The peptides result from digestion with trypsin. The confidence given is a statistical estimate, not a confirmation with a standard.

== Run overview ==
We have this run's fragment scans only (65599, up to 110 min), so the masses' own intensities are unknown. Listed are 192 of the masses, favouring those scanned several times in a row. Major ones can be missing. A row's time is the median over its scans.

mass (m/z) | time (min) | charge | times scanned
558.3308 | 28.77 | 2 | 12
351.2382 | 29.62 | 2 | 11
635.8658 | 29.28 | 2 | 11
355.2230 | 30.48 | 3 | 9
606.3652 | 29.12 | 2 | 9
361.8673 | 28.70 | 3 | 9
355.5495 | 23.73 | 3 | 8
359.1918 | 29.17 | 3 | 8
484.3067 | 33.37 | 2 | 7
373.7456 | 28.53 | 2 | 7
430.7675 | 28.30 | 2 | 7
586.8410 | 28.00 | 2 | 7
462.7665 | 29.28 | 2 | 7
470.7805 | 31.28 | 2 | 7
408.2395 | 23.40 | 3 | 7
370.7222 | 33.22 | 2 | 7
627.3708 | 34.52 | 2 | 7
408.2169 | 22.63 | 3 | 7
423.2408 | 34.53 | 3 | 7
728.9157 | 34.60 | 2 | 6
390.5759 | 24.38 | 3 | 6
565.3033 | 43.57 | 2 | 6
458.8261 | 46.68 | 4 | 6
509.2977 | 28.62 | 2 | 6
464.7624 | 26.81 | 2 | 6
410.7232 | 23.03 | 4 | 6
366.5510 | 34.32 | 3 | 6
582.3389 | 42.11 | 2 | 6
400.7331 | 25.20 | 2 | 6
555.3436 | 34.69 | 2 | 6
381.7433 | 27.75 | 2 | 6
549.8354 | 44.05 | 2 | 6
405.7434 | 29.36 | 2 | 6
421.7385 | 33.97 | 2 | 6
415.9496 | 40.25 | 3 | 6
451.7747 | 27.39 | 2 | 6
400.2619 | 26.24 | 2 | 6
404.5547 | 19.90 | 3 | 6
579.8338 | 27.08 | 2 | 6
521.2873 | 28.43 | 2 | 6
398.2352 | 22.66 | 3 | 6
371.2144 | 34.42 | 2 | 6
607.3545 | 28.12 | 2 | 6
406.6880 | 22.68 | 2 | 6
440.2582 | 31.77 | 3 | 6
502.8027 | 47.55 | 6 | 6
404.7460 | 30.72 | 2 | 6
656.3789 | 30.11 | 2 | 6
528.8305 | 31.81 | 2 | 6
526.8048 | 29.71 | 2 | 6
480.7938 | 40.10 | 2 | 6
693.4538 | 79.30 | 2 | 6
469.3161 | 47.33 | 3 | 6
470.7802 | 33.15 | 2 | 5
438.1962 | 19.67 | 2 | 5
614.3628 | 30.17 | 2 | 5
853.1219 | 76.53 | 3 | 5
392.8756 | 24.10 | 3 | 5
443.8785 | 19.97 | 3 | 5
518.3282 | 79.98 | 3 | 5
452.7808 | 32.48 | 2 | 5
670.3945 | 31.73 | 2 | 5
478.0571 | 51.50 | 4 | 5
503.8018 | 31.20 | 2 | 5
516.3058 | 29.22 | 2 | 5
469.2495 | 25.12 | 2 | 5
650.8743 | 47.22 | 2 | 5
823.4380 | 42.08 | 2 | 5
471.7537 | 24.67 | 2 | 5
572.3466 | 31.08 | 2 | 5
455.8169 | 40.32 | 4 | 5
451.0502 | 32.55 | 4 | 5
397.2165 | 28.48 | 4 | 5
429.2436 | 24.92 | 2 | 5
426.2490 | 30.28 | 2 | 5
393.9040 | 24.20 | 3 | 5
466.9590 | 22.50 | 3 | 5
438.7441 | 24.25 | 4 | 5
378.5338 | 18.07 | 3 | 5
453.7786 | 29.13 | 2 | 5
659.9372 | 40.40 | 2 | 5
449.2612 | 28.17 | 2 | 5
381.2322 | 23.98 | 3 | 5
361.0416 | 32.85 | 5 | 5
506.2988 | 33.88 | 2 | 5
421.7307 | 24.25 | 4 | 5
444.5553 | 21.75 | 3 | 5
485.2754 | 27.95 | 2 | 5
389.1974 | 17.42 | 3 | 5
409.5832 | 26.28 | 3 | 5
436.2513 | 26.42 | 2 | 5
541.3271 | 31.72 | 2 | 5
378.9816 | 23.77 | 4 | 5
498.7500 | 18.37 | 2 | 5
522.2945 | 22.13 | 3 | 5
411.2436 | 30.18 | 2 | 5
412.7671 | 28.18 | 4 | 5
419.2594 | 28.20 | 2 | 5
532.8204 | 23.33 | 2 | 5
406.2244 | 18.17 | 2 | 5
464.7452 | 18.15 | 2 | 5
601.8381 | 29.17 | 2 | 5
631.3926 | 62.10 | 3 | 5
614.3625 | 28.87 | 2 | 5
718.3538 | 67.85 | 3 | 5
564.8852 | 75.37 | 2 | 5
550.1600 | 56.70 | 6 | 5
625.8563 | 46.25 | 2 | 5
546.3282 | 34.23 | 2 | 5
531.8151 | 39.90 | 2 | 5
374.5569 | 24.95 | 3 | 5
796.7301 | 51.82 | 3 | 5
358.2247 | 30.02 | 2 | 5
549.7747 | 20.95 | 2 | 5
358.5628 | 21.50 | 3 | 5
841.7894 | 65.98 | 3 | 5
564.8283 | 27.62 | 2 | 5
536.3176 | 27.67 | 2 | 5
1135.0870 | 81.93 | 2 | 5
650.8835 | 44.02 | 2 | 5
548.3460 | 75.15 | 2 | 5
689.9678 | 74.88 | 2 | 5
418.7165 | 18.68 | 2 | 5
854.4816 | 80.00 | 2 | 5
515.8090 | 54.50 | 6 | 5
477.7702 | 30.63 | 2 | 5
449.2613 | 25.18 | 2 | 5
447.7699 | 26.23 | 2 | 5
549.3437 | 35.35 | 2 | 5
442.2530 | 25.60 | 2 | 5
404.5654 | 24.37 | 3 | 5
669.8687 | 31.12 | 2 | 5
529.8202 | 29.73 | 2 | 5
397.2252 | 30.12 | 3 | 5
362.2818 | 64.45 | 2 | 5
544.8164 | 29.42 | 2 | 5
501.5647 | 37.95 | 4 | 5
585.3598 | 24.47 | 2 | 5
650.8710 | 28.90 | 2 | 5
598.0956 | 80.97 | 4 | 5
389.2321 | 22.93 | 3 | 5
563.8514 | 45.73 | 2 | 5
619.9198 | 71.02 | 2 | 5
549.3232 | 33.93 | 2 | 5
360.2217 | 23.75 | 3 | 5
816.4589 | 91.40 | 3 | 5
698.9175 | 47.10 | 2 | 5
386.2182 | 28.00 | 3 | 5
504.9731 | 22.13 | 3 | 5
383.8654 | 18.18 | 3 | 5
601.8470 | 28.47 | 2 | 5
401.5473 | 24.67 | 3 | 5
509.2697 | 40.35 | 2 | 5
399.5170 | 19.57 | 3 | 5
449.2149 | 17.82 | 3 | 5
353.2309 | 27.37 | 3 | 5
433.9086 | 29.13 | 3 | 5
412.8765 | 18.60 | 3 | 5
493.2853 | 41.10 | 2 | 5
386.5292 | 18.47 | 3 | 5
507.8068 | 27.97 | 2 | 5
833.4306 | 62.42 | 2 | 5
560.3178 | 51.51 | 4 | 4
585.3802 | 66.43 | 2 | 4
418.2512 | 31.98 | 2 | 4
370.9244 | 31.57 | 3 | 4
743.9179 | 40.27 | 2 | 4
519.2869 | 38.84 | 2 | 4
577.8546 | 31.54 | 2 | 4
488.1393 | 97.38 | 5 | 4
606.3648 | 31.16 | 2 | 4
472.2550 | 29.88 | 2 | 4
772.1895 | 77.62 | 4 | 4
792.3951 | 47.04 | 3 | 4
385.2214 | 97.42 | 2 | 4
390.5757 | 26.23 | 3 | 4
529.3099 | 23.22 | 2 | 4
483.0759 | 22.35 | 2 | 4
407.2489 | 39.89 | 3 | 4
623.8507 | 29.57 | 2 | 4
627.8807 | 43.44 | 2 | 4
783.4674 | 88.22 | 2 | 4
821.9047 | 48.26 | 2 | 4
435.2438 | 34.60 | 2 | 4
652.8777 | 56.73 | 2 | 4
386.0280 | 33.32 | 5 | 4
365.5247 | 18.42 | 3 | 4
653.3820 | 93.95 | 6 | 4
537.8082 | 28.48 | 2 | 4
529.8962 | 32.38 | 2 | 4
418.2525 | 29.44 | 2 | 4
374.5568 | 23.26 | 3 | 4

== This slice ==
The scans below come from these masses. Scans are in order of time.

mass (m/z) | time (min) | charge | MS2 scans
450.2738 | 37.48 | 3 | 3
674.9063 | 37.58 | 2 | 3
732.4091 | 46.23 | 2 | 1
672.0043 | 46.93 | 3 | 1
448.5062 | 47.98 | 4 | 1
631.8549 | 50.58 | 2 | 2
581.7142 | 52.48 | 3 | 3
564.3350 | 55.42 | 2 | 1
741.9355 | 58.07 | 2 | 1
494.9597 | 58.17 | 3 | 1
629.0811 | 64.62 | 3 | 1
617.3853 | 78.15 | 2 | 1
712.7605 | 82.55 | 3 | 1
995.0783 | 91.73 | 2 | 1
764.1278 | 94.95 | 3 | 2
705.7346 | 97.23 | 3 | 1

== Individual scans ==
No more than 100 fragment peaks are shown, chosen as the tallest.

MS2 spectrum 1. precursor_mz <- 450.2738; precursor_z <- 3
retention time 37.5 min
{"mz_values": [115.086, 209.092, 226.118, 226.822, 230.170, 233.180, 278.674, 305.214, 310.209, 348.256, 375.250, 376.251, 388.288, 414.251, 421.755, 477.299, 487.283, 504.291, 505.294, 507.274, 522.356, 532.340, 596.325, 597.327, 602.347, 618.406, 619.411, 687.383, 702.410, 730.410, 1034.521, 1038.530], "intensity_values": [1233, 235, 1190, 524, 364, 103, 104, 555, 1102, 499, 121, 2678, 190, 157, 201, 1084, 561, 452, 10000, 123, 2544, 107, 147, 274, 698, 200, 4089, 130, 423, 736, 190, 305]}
Shortlist:
1. (tmtpro)-AEPQPAK(tmtpro) - probable
Fragment ions:
522.356 y2 +AK(tmtpro)
619.411 y3 +P
310.209 y3++
487.283 y6++ +EPQ
376.251 b1 +(tmtpro)-A
505.294 b2 +E
602.347 b3 +P
730.410 b4 +Q
414.251 y5-NH3++
348.256 a1
477.299 a2
702.410 a4
226.118 int. PQ
305.214 whole tag

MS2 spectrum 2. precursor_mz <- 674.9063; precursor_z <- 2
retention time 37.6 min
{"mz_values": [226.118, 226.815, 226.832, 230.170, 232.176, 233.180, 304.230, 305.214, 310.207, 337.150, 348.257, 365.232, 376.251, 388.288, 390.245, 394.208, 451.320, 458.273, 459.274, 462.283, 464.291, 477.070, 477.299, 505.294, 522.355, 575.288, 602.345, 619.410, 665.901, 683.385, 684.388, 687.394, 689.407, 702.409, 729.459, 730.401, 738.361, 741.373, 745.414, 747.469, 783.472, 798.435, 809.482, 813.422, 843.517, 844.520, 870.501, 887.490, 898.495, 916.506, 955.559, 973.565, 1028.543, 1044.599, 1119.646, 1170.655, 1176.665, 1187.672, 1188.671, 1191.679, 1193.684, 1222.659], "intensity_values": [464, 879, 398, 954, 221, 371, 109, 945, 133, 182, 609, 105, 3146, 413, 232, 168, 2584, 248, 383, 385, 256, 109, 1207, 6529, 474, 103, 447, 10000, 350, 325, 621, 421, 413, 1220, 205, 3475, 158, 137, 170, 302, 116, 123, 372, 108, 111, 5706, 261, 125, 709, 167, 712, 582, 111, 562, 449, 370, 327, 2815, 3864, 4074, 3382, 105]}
Same neutral mass as scan 1, at another charge and at about the same time. Shared peaks include scan 1's b1, b2, b3, b4, y2 and y3.
Shortlist:
1. (tmtpro)-AEPQPAK(tmtpro) - confident
Fragment ions:
451.320 y1 +K(tmtpro)
522.355 y2 +A
619.410 y3 +P
747.469 y4 +Q
844.520 y5 +P
973.565 y6 +E
376.251 b1 +(tmtpro)-A
505.294 b2 +E
602.345 b3 +P
730.401 b4 +Q
898.495 b6 +PA
729.459 y4-H2O
955.559 y6-H2O
348.257 a1
477.299 a2
702.409 a4
870.501 a6
665.901 precursor-H2O++
226.118 int. PQ
394.208 int. PQPA
305.214 whole tag

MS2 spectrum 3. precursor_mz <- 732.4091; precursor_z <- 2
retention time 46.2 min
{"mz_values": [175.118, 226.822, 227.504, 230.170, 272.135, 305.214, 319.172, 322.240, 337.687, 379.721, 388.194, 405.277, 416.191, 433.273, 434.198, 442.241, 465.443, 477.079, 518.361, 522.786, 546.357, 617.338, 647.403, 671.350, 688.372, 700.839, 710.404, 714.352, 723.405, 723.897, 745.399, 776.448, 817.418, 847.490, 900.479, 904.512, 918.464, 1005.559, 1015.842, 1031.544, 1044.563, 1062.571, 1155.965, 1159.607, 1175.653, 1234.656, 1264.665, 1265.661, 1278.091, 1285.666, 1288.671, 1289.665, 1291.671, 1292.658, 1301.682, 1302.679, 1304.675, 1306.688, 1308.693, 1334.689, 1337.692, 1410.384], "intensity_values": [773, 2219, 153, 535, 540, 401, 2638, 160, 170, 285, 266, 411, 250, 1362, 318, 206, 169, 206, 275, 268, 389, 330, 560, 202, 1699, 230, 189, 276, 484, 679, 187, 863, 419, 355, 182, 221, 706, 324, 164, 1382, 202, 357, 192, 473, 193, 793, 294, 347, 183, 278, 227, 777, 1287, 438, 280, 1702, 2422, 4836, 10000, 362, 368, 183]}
Shortlist:
1. (tmtpro)-QLTEAGTGLNR - confident
Fragment ions:
175.118 y1 +R
617.338 y6
688.372 y7 +A
817.418 y8 +E
918.464 y9 +T
1031.544 y10 +L
433.273 b1 +(tmtpro)-Q
546.357 b2 +L
647.403 b3 +T
776.448 b4 +E
847.490 b5 +A
904.512 b6 +G
1005.559 b7 +T
1062.571 b8 +G
1175.653 b9 +L
272.135 y2-NH3
442.241 y4-NH3
671.350 y7-NH3
1044.563 b8-H2O
405.277 a1
518.361 a2
723.405 precursor-H2O++
723.897 precursor-NH3++
305.214 whole tag

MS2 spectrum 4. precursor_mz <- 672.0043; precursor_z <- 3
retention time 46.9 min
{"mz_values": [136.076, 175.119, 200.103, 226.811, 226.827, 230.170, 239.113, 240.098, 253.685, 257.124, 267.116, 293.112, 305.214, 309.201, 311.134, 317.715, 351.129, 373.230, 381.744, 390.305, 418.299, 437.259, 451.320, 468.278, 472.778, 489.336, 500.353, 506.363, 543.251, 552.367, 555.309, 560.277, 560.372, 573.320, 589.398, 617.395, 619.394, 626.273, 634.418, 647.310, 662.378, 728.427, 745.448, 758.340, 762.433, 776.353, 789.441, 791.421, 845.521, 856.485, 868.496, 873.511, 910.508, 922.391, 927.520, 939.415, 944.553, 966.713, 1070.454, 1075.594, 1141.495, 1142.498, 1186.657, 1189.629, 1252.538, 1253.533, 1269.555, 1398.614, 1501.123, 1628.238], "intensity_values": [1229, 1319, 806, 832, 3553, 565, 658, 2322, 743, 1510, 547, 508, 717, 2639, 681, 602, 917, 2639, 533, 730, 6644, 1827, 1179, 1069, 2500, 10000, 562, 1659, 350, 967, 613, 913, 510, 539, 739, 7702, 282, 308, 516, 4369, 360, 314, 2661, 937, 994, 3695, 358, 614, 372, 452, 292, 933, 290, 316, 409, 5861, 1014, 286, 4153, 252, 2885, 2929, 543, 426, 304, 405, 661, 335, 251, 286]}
Shortlist:
1. (tmtpro)-LAQQQAMYESQQER - confident
Fragment ions:
175.119 y1 +R
560.277 y4 +QQE
647.310 y5 +S
776.353 y6 +E
939.415 y7 +Y
1070.454 y8 +M
1141.495 y9 +A
1269.555 y10 +Q
418.299 b1 +(tmtpro)-L
489.336 b2 +A
617.395 b3 +Q
745.448 b4 +Q
873.511 b5 +Q
944.553 b6 +A
1075.594 b7 +M
543.251 y4-NH3
758.340 y6-H2O
922.391 y7-NH3
626.273 y10-H2O++
728.427 b4-NH3
856.485 b5-NH3
927.520 b6-NH3
390.305 a1
589.398 a3
845.521 a5
200.103 int. AQ
257.124 int. QQ
293.112 int. YE
136.076 immonium Y
305.214 whole tag
1142.498 y9 isotope

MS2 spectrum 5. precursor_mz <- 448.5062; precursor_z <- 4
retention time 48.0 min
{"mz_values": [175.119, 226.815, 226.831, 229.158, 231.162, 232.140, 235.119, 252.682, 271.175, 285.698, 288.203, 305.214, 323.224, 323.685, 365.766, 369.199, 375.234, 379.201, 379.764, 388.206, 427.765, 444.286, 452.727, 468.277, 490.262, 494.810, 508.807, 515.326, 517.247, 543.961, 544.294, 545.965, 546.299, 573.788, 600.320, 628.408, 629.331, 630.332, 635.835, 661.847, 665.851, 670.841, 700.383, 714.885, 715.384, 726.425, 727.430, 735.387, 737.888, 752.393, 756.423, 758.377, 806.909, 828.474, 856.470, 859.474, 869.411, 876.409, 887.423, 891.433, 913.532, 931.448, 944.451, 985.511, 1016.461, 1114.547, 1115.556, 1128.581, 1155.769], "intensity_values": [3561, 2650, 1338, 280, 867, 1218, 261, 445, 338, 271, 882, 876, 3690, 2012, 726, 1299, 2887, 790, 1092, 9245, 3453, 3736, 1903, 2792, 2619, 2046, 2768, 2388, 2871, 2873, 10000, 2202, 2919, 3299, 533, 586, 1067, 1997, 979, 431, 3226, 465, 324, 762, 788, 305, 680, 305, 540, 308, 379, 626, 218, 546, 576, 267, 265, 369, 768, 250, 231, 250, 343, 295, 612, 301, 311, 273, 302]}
Shortlist:
1. (tmtpro)-RALLEEERDSLR - confident
Fragment ions:
175.119 y1 +R
288.203 y2 +L
375.234 y3 +S
490.262 y4 +D
323.685 y5++ +R
388.206 y6++ +E
452.727 y7++ +E
517.247 y8++ +E
573.788 y9++ +L
630.332 y10++ +L
665.851 y11++ +A
231.162 b1++ +(tmtpro)-R
323.224 b3++ +AL
379.764 b4++ +L
444.286 b5++ +E
508.807 b6++ +E
271.175 y2-NH3
629.331 y5-NH3
758.377 y6-NH3
379.201 y6-H2O++
887.423 y7-NH3
1016.461 y8-NH3
515.326 b2-NH3
628.408 b3-NH3
700.383 b9-NH3++
305.214 whole tag

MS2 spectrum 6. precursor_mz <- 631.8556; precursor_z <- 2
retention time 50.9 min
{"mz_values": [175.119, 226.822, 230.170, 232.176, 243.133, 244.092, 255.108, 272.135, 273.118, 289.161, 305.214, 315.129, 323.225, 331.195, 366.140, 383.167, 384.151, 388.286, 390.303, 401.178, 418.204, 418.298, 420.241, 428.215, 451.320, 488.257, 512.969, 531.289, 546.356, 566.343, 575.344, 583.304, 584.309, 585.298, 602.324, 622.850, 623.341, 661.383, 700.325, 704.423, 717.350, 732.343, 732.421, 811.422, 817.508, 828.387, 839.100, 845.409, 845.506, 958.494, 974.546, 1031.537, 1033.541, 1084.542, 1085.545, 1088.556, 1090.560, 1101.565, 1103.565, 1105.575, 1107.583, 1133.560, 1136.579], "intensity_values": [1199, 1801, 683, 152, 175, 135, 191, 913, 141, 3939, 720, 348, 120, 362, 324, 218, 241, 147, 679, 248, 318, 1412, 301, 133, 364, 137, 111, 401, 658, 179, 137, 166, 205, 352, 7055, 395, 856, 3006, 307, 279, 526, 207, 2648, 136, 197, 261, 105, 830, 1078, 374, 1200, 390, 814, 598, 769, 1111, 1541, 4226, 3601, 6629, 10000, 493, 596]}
Shortlist:
1. (tmtpro)-LQDAIENR - confident
Fragment ions:
175.119 y1 +R
289.161 y2 +N
418.204 y3 +E
531.289 y4 +I
602.324 y5 +A
717.350 y6 +D
845.409 y7 +Q
418.298 b1 +(tmtpro)-L
546.356 b2 +Q
661.383 b3 +D
732.421 b4 +A
845.506 b5 +I
974.546 b6 +E
272.135 y2-NH3
401.178 y3-NH3
584.309 y5-H2O
585.298 y5-NH3
700.325 y6-NH3
828.387 y7-NH3
390.303 a1
704.423 a4
817.508 a5
622.850 precursor-H2O++
623.341 precursor-NH3++
243.133 int. IE
244.092 int. QD
315.129 int. QDA
428.215 int. QDAI
305.214 whole tag

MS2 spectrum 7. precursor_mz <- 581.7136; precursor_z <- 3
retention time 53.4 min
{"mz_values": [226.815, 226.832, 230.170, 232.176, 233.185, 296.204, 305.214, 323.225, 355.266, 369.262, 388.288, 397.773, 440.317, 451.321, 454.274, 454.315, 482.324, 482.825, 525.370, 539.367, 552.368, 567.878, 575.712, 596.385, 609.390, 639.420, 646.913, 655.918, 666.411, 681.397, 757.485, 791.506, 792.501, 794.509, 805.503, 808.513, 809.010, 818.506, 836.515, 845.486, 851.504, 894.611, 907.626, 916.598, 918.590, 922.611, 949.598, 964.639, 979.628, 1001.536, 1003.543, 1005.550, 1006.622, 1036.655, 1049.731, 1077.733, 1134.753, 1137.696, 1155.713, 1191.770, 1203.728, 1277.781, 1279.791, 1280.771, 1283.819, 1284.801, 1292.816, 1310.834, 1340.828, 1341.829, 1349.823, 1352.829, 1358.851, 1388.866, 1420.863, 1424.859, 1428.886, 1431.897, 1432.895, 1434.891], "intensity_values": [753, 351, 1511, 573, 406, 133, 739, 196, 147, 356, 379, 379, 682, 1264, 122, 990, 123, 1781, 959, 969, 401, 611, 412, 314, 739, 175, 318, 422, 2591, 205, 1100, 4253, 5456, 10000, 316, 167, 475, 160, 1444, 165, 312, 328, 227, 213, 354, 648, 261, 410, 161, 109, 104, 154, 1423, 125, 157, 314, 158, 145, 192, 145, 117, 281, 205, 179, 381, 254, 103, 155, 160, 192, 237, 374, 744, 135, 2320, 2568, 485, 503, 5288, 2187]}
Shortlist:
1. (tmtpro)-K(tmtpro)GLGIGGTK(tmtpro) - confident
Fragment ions:
451.321 y1 +K(tmtpro)
552.368 y2 +T
609.390 y3 +G
666.411 y4 +G
836.515 y6 +GI
949.598 y7 +L
1006.622 y8 +G
369.262 b1++ +(tmtpro)-K(tmtpro)
397.773 b2++ +G
907.626 b3 +L
454.315 b3++
964.639 b4 +G
482.825 b4++
1077.733 b5 +I
539.367 b5++
1134.753 b6 +G
567.878 b6++
1191.770 b7 +G
596.385 b7++
1292.816 b8 +T
646.913 b8++
818.506 y6-H2O
1049.731 a5
575.712 precursor-H2O+++
305.214 whole tag

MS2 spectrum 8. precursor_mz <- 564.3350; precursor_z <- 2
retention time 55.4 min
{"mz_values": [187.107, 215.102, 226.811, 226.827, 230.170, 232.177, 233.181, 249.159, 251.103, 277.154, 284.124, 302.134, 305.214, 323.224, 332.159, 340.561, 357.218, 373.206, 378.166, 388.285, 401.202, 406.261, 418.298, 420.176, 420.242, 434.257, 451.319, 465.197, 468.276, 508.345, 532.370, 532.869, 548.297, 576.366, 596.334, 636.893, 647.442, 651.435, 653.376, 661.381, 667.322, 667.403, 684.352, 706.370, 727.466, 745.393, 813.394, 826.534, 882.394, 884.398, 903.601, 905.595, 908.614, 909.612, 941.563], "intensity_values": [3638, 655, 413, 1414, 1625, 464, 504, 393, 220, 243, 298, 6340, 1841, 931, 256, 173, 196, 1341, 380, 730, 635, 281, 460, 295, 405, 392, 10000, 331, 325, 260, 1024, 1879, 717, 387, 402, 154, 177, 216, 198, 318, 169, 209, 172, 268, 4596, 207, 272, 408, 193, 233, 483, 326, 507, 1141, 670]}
Shortlist:
1. SVDVYLK(tmtpro) - likely
Fragment ions:
451.319 y1 +K(tmtpro)
727.466 y3 +YL
826.534 y4 +V
941.563 y5 +D
187.107 b2 +SV
302.134 b3 +D
401.202 b4 +V
284.124 b3-H2O
373.206 a4
215.102 int. VD
249.159 int. YL-CO
277.154 int. YL
378.166 int. DVY
305.214 whole tag

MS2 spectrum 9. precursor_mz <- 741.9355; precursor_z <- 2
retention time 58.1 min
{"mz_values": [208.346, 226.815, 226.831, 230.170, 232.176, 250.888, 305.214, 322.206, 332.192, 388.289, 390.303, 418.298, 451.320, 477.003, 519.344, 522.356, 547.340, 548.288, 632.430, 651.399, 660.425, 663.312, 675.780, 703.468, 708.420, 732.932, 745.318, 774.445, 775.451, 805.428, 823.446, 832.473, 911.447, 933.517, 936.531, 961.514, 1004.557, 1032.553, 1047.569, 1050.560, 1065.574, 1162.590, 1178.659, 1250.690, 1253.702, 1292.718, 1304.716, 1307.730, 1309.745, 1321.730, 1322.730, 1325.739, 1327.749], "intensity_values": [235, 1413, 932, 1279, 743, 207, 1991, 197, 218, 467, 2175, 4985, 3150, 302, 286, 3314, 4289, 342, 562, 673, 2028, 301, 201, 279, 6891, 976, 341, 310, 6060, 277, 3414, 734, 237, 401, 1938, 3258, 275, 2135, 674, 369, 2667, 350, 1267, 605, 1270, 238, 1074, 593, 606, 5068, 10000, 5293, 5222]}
Shortlist:
1. (tmtpro)-IEIDGEAK(tmtpro) - confident
Fragment ions:
451.320 y1 +K(tmtpro)
522.356 y2 +A
651.399 y3 +E
708.420 y4 +G
823.446 y5 +D
936.531 y6 +I
1065.574 y7 +E
418.298 b1 +(tmtpro)-I
547.340 b2 +E
660.425 b3 +I
775.451 b4 +D
832.473 b5 +G
961.514 b6 +E
1032.553 b7 +A
1047.569 y7-H2O
390.303 a1
519.344 a2
632.430 a3
933.517 a6
1004.557 a7
732.932 precursor-H2O++
305.214 whole tag

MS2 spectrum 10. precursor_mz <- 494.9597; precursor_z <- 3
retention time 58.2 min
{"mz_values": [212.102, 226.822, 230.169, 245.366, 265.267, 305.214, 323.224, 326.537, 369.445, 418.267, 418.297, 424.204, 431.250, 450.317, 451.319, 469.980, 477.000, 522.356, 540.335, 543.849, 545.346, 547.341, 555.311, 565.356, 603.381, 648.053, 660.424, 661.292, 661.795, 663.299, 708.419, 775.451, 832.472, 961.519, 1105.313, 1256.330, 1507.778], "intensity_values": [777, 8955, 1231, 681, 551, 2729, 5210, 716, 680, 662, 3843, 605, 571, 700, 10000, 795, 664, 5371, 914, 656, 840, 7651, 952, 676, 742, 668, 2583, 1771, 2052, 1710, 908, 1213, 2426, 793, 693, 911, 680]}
The same neutral mass as scan 9, at another charge and at about the same time. Shared peaks include scan 9's b2, b3, b4, b5, b6, y1, y2 and y4.
Shortlist:
1. (tmtpro)-IEIDGEAK(tmtpro) - confident
Fragment ions:
451.319 y1 +K(tmtpro)
522.356 y2 +A
708.419 y4 +GE
418.297 b1 +(tmtpro)-I
547.341 b2 +E
660.424 b3 +I
775.451 b4 +D
832.472 b5 +G
961.519 b6 +E
305.214 whole tag

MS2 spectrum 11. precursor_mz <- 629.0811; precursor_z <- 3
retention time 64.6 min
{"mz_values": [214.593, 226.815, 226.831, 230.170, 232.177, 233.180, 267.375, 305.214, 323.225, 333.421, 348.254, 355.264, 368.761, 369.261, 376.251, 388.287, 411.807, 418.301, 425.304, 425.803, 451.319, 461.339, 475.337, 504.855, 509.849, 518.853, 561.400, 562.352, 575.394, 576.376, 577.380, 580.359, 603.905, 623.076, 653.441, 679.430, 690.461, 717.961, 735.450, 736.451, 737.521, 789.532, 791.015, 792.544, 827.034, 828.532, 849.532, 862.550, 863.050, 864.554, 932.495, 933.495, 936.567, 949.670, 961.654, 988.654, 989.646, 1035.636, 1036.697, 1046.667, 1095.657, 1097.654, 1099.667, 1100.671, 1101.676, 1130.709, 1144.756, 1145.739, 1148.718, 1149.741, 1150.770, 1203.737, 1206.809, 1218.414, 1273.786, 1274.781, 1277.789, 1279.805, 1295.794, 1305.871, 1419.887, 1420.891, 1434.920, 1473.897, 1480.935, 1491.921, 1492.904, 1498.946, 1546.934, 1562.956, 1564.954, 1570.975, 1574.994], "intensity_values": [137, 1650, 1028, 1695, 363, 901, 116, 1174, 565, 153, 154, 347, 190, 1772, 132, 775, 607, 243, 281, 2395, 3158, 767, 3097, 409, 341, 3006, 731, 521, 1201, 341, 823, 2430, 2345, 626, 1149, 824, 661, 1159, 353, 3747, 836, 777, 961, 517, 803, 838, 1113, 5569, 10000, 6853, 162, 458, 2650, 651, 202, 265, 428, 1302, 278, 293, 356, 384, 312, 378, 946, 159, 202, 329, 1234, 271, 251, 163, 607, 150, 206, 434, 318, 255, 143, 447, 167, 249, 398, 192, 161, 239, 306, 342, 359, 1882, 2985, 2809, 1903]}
Shortlist:
1. (tmtpro)-K(tmtpro)IVSLGVEK(tmtpro) - confident
Fragment ions:
451.319 y1 +K(tmtpro)
580.359 y2 +E
679.430 y3 +V
736.451 y4 +G
849.532 y5 +L
936.567 y6 +S
1035.636 y7 +V
1148.718 y8 +I
737.521 b1 +(tmtpro)-K(tmtpro)
369.261 b1++
425.803 b2++ +I
949.670 b3 +V
475.337 b3++
1036.697 b4 +S
518.853 b4++
575.394 b5++ +L
1206.809 b6 +G
603.905 b6++
1305.871 b7 +V
653.441 b7++
1434.920 b8 +E
717.961 b8++
562.352 y2-H2O
1130.709 y8-H2O
509.849 b4-H2O++
623.076 precursor-H2O+++
305.214 whole tag

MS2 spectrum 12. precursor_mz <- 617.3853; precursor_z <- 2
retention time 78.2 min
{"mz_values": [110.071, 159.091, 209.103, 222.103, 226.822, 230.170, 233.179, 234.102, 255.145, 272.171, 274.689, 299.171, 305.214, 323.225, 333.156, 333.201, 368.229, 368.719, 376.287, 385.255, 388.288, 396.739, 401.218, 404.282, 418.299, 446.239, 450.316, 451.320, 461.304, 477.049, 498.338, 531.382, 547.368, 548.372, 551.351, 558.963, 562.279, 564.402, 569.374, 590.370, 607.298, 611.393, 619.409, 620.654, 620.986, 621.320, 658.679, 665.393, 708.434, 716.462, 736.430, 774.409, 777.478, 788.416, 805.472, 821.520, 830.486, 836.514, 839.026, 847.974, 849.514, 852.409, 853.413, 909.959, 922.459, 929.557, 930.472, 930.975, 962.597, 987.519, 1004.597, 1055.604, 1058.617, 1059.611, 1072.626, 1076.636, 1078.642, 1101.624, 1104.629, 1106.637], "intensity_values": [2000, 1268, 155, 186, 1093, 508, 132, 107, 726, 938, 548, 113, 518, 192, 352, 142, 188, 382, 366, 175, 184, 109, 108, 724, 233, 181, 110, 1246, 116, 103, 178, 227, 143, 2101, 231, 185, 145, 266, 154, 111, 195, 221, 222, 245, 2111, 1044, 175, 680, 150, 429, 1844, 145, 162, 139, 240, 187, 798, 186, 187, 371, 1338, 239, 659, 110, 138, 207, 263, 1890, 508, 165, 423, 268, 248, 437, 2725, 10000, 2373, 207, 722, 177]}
Shortlist:
1. (tmtpro)-VFNAIIPR - confident
Fragment ions:
272.171 y2 +PR
385.255 y3 +I
498.338 y4 +I
569.374 y5 +A
830.486 y7 +FN
404.282 b1 +(tmtpro)-V
551.351 b2 +F
665.393 b3 +N
736.430 b4 +A
849.514 b5 +I
962.597 b6 +I
255.145 y2-NH3
368.229 y3-NH3
376.287 a1
708.434 a4
821.520 a5
305.214 whole tag

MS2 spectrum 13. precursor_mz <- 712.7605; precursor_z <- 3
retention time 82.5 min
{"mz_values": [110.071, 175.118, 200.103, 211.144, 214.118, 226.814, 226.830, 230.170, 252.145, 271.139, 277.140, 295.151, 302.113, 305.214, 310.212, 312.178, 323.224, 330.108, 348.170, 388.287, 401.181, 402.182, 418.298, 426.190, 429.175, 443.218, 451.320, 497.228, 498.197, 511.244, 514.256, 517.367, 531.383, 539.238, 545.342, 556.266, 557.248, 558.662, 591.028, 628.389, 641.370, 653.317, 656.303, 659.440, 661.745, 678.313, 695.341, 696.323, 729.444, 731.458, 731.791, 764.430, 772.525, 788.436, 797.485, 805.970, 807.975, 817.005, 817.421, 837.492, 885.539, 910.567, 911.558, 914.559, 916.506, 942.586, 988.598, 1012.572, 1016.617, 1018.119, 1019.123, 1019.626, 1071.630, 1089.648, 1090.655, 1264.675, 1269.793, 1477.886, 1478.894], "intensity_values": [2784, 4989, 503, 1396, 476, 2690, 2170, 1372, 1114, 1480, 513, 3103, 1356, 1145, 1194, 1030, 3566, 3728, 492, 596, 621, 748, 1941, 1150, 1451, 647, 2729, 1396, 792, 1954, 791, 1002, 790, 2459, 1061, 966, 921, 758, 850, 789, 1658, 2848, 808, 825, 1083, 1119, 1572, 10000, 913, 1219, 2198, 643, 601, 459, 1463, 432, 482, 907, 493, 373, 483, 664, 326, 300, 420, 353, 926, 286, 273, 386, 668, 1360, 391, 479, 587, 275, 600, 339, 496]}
Shortlist:
1. (tmtpro)-ILQITDTHLFAQK(tmtpro) - probable
Fragment ions:
451.320 y1 +K(tmtpro)
797.485 y4 +FAQ
910.567 y5 +L
418.298 b1 +(tmtpro)-I
531.383 b2 +L
659.440 b3 +Q
772.525 b4 +I
988.598 b6 +TD
1089.648 b7 +T
1071.630 b7-H2O
110.071 immonium H
305.214 whole tag
1090.655 b7 isotope

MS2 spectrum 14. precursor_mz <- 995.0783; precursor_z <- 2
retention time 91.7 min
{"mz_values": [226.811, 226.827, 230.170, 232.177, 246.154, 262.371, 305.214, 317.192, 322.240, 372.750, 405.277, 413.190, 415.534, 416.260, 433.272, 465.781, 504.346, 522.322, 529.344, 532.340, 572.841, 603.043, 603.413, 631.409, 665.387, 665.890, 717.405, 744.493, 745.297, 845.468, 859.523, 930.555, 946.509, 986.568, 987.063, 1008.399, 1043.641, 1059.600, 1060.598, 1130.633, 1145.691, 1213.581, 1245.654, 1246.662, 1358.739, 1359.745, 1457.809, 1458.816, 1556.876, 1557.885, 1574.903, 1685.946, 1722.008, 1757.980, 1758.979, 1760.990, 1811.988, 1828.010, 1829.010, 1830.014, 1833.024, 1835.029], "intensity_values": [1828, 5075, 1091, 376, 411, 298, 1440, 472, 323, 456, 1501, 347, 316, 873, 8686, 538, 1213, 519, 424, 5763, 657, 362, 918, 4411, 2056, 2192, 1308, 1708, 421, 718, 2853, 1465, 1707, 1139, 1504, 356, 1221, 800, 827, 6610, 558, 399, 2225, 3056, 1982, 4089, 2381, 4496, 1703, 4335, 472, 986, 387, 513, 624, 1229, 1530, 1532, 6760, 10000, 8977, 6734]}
Shortlist:
1. (tmtpro)-QVVIDAITQGMLVAAR - confident
Fragment ions:
246.154 y2 +AR
317.192 y3 +A
416.260 y4 +V
529.344 y5 +L
717.405 y7 +GM
845.468 y8 +Q
946.509 y9 +T
1059.600 y10 +I
1130.633 y11 +A
1245.654 y12 +D
1358.739 y13 +I
1457.809 y14 +V
1556.876 y15 +V
433.272 b1 +(tmtpro)-Q
532.340 b2 +V
631.409 b3 +V
744.493 b4 +I
859.523 b5 +D
930.555 b6 +A
1043.641 b7 +I
405.277 a1
504.346 a2
603.413 a3
986.568 precursor-NH3++
305.214 whole tag
987.063 precursor-NH3++ isotope
1060.598 y10 isotope
1246.662 y12 isotope

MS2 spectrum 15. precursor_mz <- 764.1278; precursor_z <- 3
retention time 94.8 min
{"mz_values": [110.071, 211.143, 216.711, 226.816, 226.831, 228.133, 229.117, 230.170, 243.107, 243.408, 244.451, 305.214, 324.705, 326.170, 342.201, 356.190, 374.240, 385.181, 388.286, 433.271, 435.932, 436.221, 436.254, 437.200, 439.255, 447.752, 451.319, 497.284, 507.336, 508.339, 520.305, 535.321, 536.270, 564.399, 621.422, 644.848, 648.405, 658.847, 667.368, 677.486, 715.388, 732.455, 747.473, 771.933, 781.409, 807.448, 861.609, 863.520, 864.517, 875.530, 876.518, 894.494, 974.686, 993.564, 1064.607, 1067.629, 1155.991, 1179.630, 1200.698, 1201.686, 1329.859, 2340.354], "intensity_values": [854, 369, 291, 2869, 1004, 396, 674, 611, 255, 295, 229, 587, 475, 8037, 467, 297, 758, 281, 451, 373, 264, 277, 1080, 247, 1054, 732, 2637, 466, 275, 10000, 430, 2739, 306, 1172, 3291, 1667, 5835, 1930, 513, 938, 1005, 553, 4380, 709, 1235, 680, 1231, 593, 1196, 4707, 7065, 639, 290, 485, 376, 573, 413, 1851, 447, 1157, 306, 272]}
Shortlist:
1. (tmtpro)-QSFNIVADHLLALLK(tmtpro) - confident
Fragment ions:
451.319 y1 +K(tmtpro)
564.399 y2 +L
677.486 y3 +L
861.609 y5 +LA
974.686 y6 +L
433.271 b1 +(tmtpro)-Q
520.305 b2 +S
667.368 b3 +F
781.409 b4 +N
894.494 b5 +I
993.564 b6 +V
1064.607 b7 +A
1179.630 b8 +D
658.847 b9++ +H
715.388 b10++ +L
771.933 b11++ +L
807.448 b12++ +A
110.071 immonium H
305.214 whole tag
Looks chimeric with: (tmtpro)-MVIVQPLDLLNQIGK(tmtpro)FDAK(tmtpro) (4+, m/z 764.46): b2 535.321, b3 648.405, b4 747.473, b5 875.530, b8 1200.698

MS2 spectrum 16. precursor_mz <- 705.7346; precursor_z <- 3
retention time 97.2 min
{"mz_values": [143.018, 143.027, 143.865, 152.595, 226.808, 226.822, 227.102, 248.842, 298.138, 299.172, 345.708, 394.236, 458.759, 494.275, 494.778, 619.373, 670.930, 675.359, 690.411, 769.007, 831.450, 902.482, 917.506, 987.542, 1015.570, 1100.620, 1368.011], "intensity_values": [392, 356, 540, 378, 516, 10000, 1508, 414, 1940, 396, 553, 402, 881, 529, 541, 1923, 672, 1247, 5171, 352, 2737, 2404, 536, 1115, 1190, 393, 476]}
Shortlist:
1. (tmtpro)-SAGVAPEAILAGVINAMAR - probable
Fragment ions:
675.359 y6
831.450 y8 +GV
902.482 y9 +A
1015.570 y10 +L
619.373 b4
690.411 b5 +A
987.542 b8 +PEA
1100.620 b9 +I
227.102 int. PE
298.138 int. APE
299.172 int. INA

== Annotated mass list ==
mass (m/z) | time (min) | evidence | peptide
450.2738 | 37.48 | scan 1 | (tmtpro)-AEPQPAK(tmtpro)
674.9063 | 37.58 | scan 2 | (tmtpro)-AEPQPAK(tmtpro)
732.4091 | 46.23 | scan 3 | (tmtpro)-QLTEAGTGLNR
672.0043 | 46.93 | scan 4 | (tmtpro)-LAQQQAMYESQQER
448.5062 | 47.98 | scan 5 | (tmtpro)-RALLEEERDSLR
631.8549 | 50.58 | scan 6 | (tmtpro)-LQDAIENR
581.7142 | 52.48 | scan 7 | (tmtpro)-K(tmtpro)GLGIGGTK(tmtpro)
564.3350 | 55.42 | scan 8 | SVDVYLK(tmtpro) (uncertain)
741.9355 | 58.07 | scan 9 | (tmtpro)-IEIDGEAK(tmtpro)
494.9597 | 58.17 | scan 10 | (tmtpro)-IEIDGEAK(tmtpro)
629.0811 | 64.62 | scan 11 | (tmtpro)-K(tmtpro)IVSLGVEK(tmtpro)
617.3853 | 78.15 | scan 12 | (tmtpro)-VFNAIIPR
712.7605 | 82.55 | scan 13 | (tmtpro)-ILQITDTHLFAQK(tmtpro)
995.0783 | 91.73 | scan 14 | (tmtpro)-QVVIDAITQGMLVAAR
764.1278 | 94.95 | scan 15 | (tmtpro)-QSFNIVADHLLALLK(tmtpro)
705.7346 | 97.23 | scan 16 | (tmtpro)-SAGVAPEAILAGVINAMAR